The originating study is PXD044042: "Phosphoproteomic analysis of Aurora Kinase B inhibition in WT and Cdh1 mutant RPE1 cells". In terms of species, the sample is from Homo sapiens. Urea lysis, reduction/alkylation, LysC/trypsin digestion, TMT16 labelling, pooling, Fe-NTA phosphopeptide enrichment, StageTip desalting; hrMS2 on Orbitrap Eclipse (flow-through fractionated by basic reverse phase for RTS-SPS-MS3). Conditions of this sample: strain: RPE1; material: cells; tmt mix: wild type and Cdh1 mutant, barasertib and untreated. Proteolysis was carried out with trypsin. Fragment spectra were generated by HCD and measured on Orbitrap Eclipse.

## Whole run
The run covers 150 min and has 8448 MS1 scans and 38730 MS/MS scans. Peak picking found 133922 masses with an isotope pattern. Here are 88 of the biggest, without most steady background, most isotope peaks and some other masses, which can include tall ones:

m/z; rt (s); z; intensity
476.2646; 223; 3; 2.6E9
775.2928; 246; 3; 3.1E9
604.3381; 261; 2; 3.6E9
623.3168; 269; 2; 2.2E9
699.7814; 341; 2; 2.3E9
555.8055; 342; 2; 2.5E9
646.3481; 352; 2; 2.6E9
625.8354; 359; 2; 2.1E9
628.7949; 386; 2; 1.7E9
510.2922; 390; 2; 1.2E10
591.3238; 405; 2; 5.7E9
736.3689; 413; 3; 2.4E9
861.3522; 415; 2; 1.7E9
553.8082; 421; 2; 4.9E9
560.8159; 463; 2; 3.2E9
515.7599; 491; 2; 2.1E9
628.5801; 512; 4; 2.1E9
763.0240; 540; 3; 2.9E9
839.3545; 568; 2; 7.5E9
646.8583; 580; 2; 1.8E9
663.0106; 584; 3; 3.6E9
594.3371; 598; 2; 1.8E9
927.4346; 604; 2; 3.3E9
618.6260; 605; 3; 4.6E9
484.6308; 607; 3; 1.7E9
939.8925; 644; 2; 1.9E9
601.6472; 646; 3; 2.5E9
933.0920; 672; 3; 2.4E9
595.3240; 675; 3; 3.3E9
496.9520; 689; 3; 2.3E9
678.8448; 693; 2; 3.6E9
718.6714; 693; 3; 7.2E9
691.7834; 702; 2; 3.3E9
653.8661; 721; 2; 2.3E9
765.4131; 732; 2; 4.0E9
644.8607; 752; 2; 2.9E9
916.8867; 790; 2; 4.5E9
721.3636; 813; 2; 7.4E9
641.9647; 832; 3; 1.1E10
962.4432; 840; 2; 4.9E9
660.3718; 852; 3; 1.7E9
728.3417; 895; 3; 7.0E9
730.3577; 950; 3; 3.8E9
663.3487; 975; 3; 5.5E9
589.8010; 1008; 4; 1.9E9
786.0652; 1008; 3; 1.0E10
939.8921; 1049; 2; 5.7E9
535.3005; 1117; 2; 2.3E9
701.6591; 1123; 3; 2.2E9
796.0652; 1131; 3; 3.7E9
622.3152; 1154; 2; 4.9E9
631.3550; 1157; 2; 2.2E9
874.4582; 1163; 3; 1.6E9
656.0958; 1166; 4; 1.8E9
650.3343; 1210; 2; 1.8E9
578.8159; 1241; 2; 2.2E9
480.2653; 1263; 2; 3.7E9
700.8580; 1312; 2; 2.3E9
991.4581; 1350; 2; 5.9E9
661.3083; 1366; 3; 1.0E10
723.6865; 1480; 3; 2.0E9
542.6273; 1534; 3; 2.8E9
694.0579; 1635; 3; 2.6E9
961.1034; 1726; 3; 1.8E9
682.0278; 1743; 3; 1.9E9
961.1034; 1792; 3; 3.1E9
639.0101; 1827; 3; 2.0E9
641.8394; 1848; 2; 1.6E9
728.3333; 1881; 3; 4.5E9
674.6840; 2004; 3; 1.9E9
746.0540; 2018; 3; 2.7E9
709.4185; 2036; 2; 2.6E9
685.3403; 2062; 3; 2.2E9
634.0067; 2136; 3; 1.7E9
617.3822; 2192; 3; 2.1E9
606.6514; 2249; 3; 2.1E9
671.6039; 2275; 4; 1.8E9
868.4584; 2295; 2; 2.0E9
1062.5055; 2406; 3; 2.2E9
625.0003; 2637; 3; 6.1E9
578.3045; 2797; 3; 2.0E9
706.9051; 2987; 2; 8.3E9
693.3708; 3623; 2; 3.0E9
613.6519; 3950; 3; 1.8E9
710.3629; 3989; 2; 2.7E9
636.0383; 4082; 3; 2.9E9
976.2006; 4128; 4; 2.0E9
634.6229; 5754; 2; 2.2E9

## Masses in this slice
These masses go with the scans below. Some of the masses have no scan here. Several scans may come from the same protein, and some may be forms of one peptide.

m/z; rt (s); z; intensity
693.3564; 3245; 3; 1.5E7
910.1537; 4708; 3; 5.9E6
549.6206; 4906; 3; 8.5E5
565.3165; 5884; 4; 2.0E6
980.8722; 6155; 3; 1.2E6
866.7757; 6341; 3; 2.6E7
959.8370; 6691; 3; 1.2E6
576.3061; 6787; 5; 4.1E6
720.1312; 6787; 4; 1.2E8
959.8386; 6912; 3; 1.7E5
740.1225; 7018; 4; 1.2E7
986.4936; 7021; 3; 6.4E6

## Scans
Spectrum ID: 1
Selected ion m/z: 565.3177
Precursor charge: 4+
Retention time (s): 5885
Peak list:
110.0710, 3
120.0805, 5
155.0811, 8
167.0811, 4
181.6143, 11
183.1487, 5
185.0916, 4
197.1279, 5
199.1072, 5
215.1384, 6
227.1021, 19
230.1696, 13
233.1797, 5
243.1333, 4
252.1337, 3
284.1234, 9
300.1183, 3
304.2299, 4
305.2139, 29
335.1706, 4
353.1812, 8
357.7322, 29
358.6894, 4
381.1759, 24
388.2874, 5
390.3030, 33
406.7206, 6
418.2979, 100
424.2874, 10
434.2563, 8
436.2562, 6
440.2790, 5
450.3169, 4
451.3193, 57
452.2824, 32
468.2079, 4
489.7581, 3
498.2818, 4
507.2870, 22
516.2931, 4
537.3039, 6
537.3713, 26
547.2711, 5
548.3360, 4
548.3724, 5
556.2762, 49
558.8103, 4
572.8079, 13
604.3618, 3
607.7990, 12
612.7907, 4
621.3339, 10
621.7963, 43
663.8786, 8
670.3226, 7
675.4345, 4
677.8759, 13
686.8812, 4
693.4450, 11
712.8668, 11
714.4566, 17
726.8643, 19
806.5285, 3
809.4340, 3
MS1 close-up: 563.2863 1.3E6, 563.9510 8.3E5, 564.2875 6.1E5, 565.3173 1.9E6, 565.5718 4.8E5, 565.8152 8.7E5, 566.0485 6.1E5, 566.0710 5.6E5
Matches:
- [TMTpro]-GRLT[Phospho]PSDMPLLELK[TMTpro], probability 99%
From: Activating signal cointegrator 1 complex subunit 2 (ASCC2, Q9H1I8)
Peak labels:
300.1183: int. PSD
305.2139: intact tag
357.7322: b4-H3PO4^2+
406.7206: b4^2+
451.3193: y1
489.7581: b6-H2O^2+
507.2870: b7-H3PO4^2+
547.2711: b7-H2O^2+
556.2762: b7^2+
572.8079: b8-H3PO4^2+
612.7907: b8-H2O^2+
621.3339: b9-H3PO4^2+
621.7963: b8^2+
670.3226: b9^2+
675.4345: y3-H2O
677.8759: b10-H3PO4^2+
693.4450: y3
714.4566: b4-H3PO4
726.8643: b10^2+
806.5285: y4

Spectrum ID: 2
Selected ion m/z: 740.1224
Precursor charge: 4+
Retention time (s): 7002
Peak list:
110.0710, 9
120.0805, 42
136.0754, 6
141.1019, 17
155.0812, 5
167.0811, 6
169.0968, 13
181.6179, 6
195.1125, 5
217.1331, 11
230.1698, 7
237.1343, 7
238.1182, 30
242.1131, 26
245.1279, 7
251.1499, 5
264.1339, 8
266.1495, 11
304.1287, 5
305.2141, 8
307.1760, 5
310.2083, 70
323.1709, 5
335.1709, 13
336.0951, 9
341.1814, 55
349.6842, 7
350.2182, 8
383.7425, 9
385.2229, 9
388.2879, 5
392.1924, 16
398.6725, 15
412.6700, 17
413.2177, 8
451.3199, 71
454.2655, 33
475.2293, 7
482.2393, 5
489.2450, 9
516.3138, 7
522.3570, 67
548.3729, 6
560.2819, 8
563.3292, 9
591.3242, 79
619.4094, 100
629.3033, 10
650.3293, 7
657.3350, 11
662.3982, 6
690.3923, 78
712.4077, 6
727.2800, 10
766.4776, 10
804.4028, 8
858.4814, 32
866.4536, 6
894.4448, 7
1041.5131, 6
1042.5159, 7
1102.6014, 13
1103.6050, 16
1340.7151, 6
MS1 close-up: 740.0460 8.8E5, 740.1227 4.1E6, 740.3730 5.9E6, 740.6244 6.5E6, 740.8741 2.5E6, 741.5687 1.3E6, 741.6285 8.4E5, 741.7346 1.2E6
Matches:
- [Acetyl]-AQVLHVPAPFPGT[Phospho]PGPAS[Phospho]PPAFPAK[TMTpro], probability 99%
From: KN motif and ankyrin repeat domain-containing protein 2 (KANK2, Q63ZY3)
Peak labels:
110.0710: immonium H
120.0805: immonium F
141.1019: int. PA-CO
155.0812: int. PG
169.0968: int. PA
195.1125: int. PP
217.1331: int. PF-CO
237.1343: int. HV
242.1131: b2
245.1279: int. PF
251.1499: int. LH
266.1495: int. PAP
305.2141: intact tag
310.2083: y3^2+
323.1709: b3-H2O
336.0951: int. PGT[Phospho]
341.1814: b3
350.2182: int. VLH
383.7425: y4^2+
385.2229: b7-H2O^2+
413.2177: int. PAPF
451.3199: y1
454.2655: b4
516.3138: y7^2+
522.3570: y2
563.3292: a5
591.3242: b5
619.4094: y3
662.3982: a6
690.3923: b6
766.4776: y4
858.4814: b8
1102.6014: b10
1103.6050: b10 isotope

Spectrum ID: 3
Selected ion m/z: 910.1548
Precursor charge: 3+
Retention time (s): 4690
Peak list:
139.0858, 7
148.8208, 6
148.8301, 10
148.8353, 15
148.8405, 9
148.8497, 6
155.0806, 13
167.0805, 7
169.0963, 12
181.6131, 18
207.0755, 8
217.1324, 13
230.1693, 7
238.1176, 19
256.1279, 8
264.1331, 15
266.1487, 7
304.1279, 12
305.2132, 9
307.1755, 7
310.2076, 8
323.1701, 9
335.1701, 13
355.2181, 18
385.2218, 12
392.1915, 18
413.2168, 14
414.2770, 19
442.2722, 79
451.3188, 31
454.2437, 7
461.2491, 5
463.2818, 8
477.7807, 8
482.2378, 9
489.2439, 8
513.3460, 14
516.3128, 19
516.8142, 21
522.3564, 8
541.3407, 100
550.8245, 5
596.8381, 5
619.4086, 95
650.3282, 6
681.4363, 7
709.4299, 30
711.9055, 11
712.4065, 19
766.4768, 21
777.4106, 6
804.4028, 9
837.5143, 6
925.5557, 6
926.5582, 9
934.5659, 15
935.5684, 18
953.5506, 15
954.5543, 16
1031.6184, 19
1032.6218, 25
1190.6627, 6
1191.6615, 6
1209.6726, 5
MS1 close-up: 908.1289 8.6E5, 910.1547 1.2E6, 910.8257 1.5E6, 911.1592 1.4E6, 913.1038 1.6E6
Against scan 2, this peptide measures about 229.02 Da lighter. Shared peaks include that scan's y1, y2, y3, y3^2+, y4 and y7^2+.
Matches:
- [TMTpro]-HVPAPFPGTPGPAS[Phospho]PPAFPAK[TMTpro], probability 95%
From: KN motif and ankyrin repeat domain-containing protein 2 (KANK2, Q63ZY3)
Peak labels:
155.0806: int. PG
169.0963: int. PA
238.1176: int. PGT-H2O
256.1279: int. PGT
266.1487: int. PAP
305.2132: intact tag
310.2076: y3^2+
323.1701: int. PGPA
355.2181: b4^2+
413.2168: int. PAPF
414.2770: a1
442.2722: b1
451.3188: y1
513.3460: a2
516.3128: y7^2+
516.8142: y7^2+ isotope
522.3564: y2
541.3407: b2
550.8245: y8-H3PO4^2+
619.4086: y3
681.4363: a4
709.4299: b4
711.9055: y12-H3PO4^2+
766.4768: y4
837.5143: y5
925.5557: a6
934.5659: y6
935.5684: y6 isotope
953.5506: b6
954.5543: b6 isotope
1031.6184: y7
1190.6627: b9-H2O
1191.6615: b9-H2O isotope

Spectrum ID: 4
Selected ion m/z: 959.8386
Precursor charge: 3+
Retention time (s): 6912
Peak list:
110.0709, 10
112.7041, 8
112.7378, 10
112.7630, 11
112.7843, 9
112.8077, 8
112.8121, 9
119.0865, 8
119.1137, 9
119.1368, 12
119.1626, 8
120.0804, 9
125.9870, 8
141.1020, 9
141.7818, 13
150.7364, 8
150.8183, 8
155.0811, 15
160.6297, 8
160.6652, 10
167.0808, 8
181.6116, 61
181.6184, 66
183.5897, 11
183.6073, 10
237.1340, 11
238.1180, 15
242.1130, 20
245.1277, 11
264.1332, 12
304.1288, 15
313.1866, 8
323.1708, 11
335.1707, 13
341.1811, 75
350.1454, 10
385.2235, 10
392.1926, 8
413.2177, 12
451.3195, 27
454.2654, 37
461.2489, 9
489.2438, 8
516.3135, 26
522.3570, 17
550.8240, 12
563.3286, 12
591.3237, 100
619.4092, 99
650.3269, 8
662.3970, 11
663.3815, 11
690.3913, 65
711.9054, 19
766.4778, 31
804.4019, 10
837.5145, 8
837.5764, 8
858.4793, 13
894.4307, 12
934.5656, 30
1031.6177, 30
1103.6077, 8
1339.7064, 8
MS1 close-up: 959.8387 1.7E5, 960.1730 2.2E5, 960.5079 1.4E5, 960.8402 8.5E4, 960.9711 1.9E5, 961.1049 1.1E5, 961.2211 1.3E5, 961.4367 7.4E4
Compared with scan 2, the neutral mass is about 79.97 Da lighter. Shared peaks include that scan's b5, b6, b8, y1, y2, y3, y4 and y7^2+.
Matches:
- [Acetyl]-AQVLHVPAPFPGTPGPAS[Phospho]PPAFPAK[TMTpro], probability 99%
From: KN motif and ankyrin repeat domain-containing protein 2 (KANK2, Q63ZY3)
Peak labels:
110.0709: immonium H
120.0804: immonium F
155.0811: int. PG
237.1340: int. HV
242.1130: b2
245.1277: int. PF
313.1866: a3
323.1708: b3-H2O
341.1811: b3
385.2235: b7-H2O^2+
413.2177: int. PAPF
451.3195: y1
454.2654: b4
516.3135: y7^2+
522.3570: y2
550.8240: y8-H3PO4^2+
563.3286: a5
591.3237: b5
619.4092: y3
662.3970: a6
663.3815: y11-H3PO4^2+
690.3913: b6
711.9054: y12-H3PO4^2+
766.4778: y4
837.5145: y5
858.4793: b8
934.5656: y6
1031.6177: y7
1339.7064: b13-H2O

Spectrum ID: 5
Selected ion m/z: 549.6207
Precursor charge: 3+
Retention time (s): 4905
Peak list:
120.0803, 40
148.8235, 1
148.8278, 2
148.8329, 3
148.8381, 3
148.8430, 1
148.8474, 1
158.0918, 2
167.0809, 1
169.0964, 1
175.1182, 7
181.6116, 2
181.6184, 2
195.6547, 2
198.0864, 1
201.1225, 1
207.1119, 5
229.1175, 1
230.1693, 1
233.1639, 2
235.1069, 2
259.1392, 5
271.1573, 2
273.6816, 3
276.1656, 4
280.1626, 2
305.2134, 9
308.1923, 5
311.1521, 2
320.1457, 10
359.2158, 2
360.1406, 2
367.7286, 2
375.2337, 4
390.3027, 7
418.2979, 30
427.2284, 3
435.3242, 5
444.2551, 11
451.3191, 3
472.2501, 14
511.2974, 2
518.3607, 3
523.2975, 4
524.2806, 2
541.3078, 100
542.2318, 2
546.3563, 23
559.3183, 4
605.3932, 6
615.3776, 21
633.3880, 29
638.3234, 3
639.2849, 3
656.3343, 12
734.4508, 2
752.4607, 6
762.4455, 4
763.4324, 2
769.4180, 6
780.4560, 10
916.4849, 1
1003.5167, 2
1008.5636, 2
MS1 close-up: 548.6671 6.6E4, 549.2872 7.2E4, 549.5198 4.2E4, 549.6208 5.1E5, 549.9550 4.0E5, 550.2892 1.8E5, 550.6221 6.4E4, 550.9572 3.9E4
Matches:
- [TMTpro]-LQSFLDPS[Phospho]VTR, probability 99%
From: Formin-like protein 3 (FMNL3, Q8IVF7)
Peak labels:
120.0803: immonium F
158.0918: y1-NH3
175.1182: y1
201.1225: int. VT
207.1119: int. SF-CO
229.1175: int. LD
235.1069: int. SF
259.1392: y2-NH3
271.1573: y5-H3PO4^2+
276.1656: y2
305.2134: intact tag
320.1457: y5^2+
375.2337: y3
390.3027: a1
418.2979: b1
444.2551: y4-H3PO4
518.3607: a2
541.3078: y5-H3PO4
542.2318: y4
546.3563: b2
605.3932: a3
615.3776: b3-H2O
633.3880: b3
639.2849: y5
656.3343: y6-H3PO4
752.4607: a4
762.4455: b4-H2O
763.4324: b4-NH3
769.4180: y7-H3PO4
780.4560: b4
916.4849: y8-H3PO4
1003.5167: y9-H3PO4
1008.5636: b6

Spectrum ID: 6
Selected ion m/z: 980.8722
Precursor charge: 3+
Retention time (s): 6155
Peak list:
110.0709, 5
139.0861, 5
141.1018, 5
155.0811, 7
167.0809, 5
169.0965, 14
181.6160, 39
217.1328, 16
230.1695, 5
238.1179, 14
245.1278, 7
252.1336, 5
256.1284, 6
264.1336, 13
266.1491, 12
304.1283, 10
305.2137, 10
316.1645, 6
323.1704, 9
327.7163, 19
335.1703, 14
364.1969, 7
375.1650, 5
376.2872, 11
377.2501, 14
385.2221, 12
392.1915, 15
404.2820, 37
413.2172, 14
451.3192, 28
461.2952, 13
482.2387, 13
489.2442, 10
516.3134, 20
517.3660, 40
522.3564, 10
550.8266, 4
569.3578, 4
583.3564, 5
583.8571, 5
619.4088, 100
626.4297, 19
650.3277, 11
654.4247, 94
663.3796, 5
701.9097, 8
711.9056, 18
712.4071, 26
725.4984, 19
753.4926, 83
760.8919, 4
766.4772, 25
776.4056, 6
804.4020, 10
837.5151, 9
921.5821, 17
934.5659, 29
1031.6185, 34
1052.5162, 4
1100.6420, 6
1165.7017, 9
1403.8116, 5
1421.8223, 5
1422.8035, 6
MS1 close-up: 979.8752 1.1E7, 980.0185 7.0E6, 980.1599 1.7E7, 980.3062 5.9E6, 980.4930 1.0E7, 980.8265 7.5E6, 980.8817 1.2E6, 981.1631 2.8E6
Against scan 3, the neutral mass is about 212.15 Da heavier. Recurring here: scan 3's y1, y2, y3, y4, y5, y6, y7 and y7^2+. Shifted by that mass, divided by the ion's charge: scan 3's b1 to 654.4247 (b3 here), b2 to 753.4926 (b4 here), b4 to 921.5821 (b6 here), b4^2+ to 461.2952 (b6^2+ here), b6 to 1165.7017 (b8 here).
Matches:
- [TMTpro]-VLHVPAPFPGTPGPAS[Phospho]PPAFPAK[TMTpro], probability 99%
From: KN motif and ankyrin repeat domain-containing protein 2 (KANK2, Q63ZY3)
Peak labels:
110.0709: immonium H
141.1018: int. PA-CO
155.0811: int. PG
169.0965: int. PA
217.1328: int. PF-CO
238.1179: int. PGT-H2O
245.1278: int. PF
252.1336: int. PGP
256.1284: int. PGT
266.1491: int. PAP
305.2137: intact tag
316.1645: int. APF
323.1704: int. PGPA
327.7163: b3^2+
376.2872: a1
377.2501: b4^2+
404.2820: b1
413.2172: int. PAPF
451.3192: y1
461.2952: b6^2+
516.3134: y7^2+
517.3660: b2
522.3564: y2
550.8266: y8-H3PO4^2+
583.3564: b8^2+
583.8571: b8^2+ isotope
619.4088: y3
626.4297: a3
654.4247: b3
663.3796: y11-H3PO4^2+
701.9097: b11-H2O^2+
711.9056: y12-H3PO4^2+
712.4071: y12-H3PO4^2+ isotope
725.4984: a4
753.4926: b4
760.8919: y12^2+
766.4772: y4
837.5151: y5
921.5821: b6
934.5659: y6
1031.6185: y7
1100.6420: y8-H3PO4
1165.7017: b8
1422.8035: y12-H3PO4

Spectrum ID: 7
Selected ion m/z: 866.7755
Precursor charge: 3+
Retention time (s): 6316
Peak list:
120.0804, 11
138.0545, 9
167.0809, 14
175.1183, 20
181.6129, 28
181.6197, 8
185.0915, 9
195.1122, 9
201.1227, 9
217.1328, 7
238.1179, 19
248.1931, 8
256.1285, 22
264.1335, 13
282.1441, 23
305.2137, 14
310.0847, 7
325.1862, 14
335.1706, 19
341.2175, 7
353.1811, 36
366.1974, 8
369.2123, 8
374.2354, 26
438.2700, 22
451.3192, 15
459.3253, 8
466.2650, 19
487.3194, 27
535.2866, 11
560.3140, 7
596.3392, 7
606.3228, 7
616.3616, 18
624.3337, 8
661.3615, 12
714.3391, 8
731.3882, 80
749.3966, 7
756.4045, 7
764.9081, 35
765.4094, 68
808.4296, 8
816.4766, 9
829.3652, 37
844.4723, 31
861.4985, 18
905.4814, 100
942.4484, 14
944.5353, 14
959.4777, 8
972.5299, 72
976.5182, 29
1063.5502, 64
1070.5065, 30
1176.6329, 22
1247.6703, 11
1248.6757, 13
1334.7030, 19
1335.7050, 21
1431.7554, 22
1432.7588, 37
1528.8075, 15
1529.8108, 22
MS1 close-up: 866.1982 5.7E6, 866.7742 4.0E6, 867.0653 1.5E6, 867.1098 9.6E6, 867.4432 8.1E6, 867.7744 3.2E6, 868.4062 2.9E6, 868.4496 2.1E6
Matches:
- [TMTpro]-S[Phospho]IEDLQPPSALSAPFTNSLAR, probability 99%
From: Formin-like protein 3 (FMNL3, Q8IVF7)
Peak labels:
120.0804: immonium F
167.0809: int. PS-H2O
175.1183: y1
185.0915: int. PS
195.1122: int. PP
201.1227: int. LS
238.1179: int. PSA-H2O
256.1285: int. PSA
264.1335: int. PPS-H2O
282.1441: int. PPS
305.2137: intact tag
353.1811: int. PPSA
369.2123: int. PSAL
466.2650: int. PPSAL
487.3194: b2-H3PO4
560.3140: y5
616.3616: b3-H3PO4
624.3337: y12^2+
661.3615: y6
714.3391: b3
731.3882: b4-H3PO4
764.9081: y15^2+
808.4296: y7
829.3652: b4
844.4723: b5-H3PO4
905.4814: y8
942.4484: b5
972.5299: b6-H3PO4
976.5182: y9
1063.5502: y10
1070.5065: b6
1176.6329: y11
1247.6703: y12
1248.6757: y12 isotope
1334.7030: y13
1335.7050: y13 isotope
1431.7554: y14
1432.7588: y14 isotope
1528.8075: y15
1529.8108: y15 isotope

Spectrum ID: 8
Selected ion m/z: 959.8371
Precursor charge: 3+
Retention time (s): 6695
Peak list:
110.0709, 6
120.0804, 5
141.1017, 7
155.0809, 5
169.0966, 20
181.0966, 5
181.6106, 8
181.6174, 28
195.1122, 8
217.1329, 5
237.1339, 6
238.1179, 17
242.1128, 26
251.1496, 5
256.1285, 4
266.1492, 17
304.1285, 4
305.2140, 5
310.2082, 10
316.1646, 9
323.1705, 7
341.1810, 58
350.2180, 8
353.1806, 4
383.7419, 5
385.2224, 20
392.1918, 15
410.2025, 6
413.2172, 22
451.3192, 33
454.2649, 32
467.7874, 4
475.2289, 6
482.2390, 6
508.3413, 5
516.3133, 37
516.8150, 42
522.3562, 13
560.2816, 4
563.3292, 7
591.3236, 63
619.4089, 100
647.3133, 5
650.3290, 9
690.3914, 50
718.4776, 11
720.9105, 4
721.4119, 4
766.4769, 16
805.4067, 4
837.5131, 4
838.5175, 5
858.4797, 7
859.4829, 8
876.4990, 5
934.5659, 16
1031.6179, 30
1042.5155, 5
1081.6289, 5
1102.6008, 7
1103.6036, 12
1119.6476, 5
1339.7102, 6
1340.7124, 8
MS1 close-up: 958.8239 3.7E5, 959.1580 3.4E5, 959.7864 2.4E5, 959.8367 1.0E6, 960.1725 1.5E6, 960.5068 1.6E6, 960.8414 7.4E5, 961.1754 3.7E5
Same precursor as scan 4, but 4 min earlier. A modification may sit on another residue here, which would move the fragments between the two sites. Shared peaks include scan 4's y1, y2, y3, y4, y5, y6, y7 and y7^2+.
Matches:
- [Acetyl]-AQVLHVPAPFPGT[Phospho]PGPASPPAFPAK[TMTpro], probability 90%
- [Acetyl]-AQVLHVPAPFPGTPGPAS[Phospho]PPAFPAK[TMTpro], probability 10%
From: KN motif and ankyrin repeat domain-containing protein 2 (KANK2, Q63ZY3)
Peak labels (first sequence):
110.0709: immonium H
120.0804: immonium F
141.1017: int. PA-CO
155.0809: int. PG
169.0966: int. PA
195.1122: int. PP
237.1339: int. HV
238.1179: int. PAS-H2O
242.1128: b2
251.1496: int. LH
256.1285: int. PAS
266.1492: int. PAP
305.2140: intact tag
310.2082: y3^2+
316.1646: int. APF
323.1705: b3-H2O
341.1810: b3
350.2180: int. VLH
353.1806: int. PASP
383.7419: y4^2+
385.2224: b7-H2O^2+
410.2025: int. PGPAS
413.2172: int. PAPF
451.3192: y1
454.2649: b4
467.7874: y6^2+
516.3133: y7^2+
516.8150: y7^2+ isotope
522.3562: y2
563.3292: a5
591.3236: b5
619.4089: y3
690.3914: b6
720.9105: y12^2+
721.4119: y12^2+ isotope
766.4769: y4
837.5131: y5
858.4797: b8
934.5659: y6
1031.6179: y7
1102.6008: b10
1339.7102: b13-H3PO4
1340.7124: b13-H3PO4 isotope

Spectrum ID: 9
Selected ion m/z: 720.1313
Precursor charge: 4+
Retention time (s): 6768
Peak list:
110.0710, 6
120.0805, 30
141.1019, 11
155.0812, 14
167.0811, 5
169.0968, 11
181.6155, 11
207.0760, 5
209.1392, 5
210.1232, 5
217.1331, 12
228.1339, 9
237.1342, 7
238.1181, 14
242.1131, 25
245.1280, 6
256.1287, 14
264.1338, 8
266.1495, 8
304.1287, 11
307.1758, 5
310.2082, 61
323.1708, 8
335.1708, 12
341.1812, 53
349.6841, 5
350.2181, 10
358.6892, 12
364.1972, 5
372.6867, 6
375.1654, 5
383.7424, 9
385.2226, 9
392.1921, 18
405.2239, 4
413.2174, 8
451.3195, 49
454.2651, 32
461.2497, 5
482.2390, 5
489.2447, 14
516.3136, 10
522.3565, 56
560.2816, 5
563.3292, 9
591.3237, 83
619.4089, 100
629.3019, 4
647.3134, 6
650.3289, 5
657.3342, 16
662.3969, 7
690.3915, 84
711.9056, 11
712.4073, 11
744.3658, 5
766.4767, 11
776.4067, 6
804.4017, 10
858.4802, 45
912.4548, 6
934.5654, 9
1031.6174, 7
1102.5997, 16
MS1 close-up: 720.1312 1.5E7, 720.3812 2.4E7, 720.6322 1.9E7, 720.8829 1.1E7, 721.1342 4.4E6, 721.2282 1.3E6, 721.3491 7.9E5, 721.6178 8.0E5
Same neutral mass as scan 4, at another charge, but 2 min earlier. Shared peaks include scan 4's b8, y1, y2, y3, y4, y6, y7 and y7^2+.
Matches:
- [Acetyl]-AQVLHVPAPFPGTPGPAS[Phospho]PPAFPAK[TMTpro], probability 80%
- [Acetyl]-AQVLHVPAPFPGT[Phospho]PGPASPPAFPAK[TMTpro], probability 20%
From: KN motif and ankyrin repeat domain-containing protein 2 (KANK2, Q63ZY3)
Peak labels (first sequence):
110.0710: immonium H
120.0805: immonium F
141.1019: int. PA-CO
155.0812: int. PG
169.0968: int. PA
209.1392: int. HV-CO
217.1331: int. PF-CO
228.1339: int. QV
237.1342: int. HV
238.1181: int. PGT-H2O
242.1131: b2
245.1280: int. PF
256.1287: int. PGT
266.1495: int. PAP
310.2082: y3^2+
323.1708: b3-H2O
341.1812: b3
350.2181: int. VLH
383.7424: y4^2+
385.2226: b7-H2O^2+
405.2239: int. HVPA
413.2174: int. PAPF
451.3195: y1
454.2651: b4
516.3136: y7^2+
522.3565: y2
563.3292: a5
591.3237: b5
619.4089: y3
662.3969: a6
690.3915: b6
711.9056: y12-H3PO4^2+
712.4073: y12-H3PO4^2+ isotope
766.4767: y4
858.4802: b8
934.5654: y6
1031.6174: y7
1102.5997: b10

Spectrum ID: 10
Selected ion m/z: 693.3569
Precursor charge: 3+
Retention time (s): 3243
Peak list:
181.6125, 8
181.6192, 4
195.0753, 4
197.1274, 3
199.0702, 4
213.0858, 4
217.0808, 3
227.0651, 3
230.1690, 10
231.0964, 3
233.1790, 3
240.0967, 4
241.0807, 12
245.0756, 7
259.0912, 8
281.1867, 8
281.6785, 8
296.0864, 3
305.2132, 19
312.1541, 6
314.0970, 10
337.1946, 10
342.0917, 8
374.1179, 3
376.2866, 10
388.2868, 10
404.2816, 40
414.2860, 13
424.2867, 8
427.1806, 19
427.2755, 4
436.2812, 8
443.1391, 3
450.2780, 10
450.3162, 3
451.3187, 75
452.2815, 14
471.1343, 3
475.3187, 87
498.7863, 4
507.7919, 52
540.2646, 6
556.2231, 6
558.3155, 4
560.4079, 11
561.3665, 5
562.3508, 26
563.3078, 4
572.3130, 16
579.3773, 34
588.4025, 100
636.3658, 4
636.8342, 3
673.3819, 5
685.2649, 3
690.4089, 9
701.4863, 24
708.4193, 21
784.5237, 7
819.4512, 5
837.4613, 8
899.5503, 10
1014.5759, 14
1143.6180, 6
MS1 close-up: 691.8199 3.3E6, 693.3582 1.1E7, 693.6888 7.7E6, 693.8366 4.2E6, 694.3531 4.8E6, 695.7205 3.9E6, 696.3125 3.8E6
Matches:
- [TMTpro]-VAILT[Phospho]DDEEEQK[TMTpro], probability 99%
From: Major facilitator superfamily domain-containing protein 6 (MFSD6, Q6ZSS7)
Peak labels:
217.0808: int. DE-CO
227.0651: int. DE-H2O
231.0964: int. EE-CO
241.0807: int. EE-H2O
245.0756: int. DE
259.0912: int. EE
281.6785: y2-NH3^2+
305.2132: intact tag
374.1179: int. DEE
376.2866: a1
404.2816: b1
451.3187: y1
475.3187: b2
560.4079: a3
561.3665: y2-H2O
562.3508: y2-NH3
579.3773: y2
588.4025: b3
690.4089: y3-H2O
701.4863: b4
708.4193: y3
784.5237: b5-H3PO4
819.4512: y4-H2O
837.4613: y4
899.5503: b6-H3PO4
1014.5759: b7-H3PO4
1143.6180: b8-H3PO4

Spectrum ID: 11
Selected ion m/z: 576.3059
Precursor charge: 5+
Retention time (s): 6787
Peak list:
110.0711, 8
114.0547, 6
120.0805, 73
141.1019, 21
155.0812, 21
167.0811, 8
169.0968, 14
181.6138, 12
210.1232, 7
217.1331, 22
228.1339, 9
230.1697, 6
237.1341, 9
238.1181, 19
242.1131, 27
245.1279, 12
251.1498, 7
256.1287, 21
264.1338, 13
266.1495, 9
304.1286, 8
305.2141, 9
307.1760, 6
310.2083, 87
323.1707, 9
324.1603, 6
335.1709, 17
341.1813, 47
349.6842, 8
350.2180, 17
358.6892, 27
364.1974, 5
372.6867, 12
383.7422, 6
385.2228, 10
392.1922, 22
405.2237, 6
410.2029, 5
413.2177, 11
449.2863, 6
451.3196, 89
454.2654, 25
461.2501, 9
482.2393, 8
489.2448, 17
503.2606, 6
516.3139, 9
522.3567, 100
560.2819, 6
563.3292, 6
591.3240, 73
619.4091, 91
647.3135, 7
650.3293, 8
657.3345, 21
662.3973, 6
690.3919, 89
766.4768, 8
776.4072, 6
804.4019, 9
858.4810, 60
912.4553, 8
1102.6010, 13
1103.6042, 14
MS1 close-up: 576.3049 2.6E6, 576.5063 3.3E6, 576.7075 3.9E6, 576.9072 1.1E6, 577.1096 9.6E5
The same neutral mass as scan 4, in a different charge state, but 2 min earlier. The peaks in common include that scan's b5, b6, b8, y1, y2, y3, y4 and y7^2+.
Matches:
- [Acetyl]-AQVLHVPAPFPGTPGPAS[Phospho]PPAFPAK[TMTpro], probability 55%
- [Acetyl]-AQVLHVPAPFPGT[Phospho]PGPASPPAFPAK[TMTpro], probability 40%
From: KN motif and ankyrin repeat domain-containing protein 2 (KANK2, Q63ZY3)
Peak labels (first sequence):
110.0711: immonium H
114.0547: b1
120.0805: immonium F
141.1019: int. PA-CO
155.0812: int. PG
169.0968: int. PA
217.1331: int. PF-CO
228.1339: int. QV
237.1341: int. HV
238.1181: int. PGT-H2O
242.1131: b2
245.1279: int. PF
251.1498: int. LH
256.1287: int. PGT
266.1495: int. PAP
305.2141: intact tag
310.2083: y3^2+
323.1707: b3-H2O
341.1813: b3
350.2180: int. VLH
383.7422: y4^2+
385.2228: b7-H2O^2+
405.2237: int. HVPA
410.2029: int. PGTPG
413.2177: int. PAPF
449.2863: int. VLHV
451.3196: y1
454.2654: b4
516.3139: y7^2+
522.3567: y2
563.3292: a5
591.3240: b5
619.4091: y3
662.3973: a6
690.3919: b6
766.4768: y4
858.4810: b8
1102.6010: b10
1103.6042: b10 isotope

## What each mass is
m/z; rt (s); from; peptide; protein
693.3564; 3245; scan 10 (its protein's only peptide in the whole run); [TMTpro]-VAILT[Phospho]DDEEEQK[TMTpro]; MFSD6 (rests on one peptide)
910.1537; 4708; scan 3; [TMTpro]-HVPAPFPGTPGPAS[Phospho]PPAFPAK[TMTpro]; KANK2
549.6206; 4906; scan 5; [TMTpro]-LQSFLDPS[Phospho]VTR; FMNL3
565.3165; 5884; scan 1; [TMTpro]-GRLT[Phospho]PSDMPLLELK[TMTpro]; ASCC2
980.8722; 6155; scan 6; [TMTpro]-VLHVPAPFPGTPGPAS[Phospho]PPAFPAK[TMTpro]; KANK2
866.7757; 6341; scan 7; [TMTpro]-S[Phospho]IEDLQPPSALSAPFTNSLAR; FMNL3
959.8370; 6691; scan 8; [Acetyl]-AQVLHVPAPFPGT[Phospho]PGPASPPAFPAK[TMTpro] (site uncertain); KANK2
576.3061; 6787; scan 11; [Acetyl]-AQVLHVPAPFPGTPGPAS[Phospho]PPAFPAK[TMTpro] (site uncertain); KANK2
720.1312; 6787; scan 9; [Acetyl]-AQVLHVPAPFPGTPGPAS[Phospho]PPAFPAK[TMTpro] (site uncertain); KANK2
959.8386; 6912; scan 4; [Acetyl]-AQVLHVPAPFPGTPGPAS[Phospho]PPAFPAK[TMTpro]; KANK2
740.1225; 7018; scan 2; [Acetyl]-AQVLHVPAPFPGT[Phospho]PGPAS[Phospho]PPAFPAK[TMTpro]; KANK2
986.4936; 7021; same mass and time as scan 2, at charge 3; [Acetyl]-AQVLHVPAPFPGT[Phospho]PGPAS[Phospho]PPAFPAK[TMTpro]; KANK2

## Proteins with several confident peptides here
- Scans 2, 3, 4, 6, 8, 9 and 11: 3 peptides of KN motif and ankyrin repeat domain-containing protein 2 (KANK2, Q63ZY3). These scans cover residues 2-26 of its 851 residues.
- Scans 5 and 7: 2 peptides of Formin-like protein 3 (FMNL3, Q8IVF7). These scans cover residues 86-96 and 174-194 of its 1028 residues.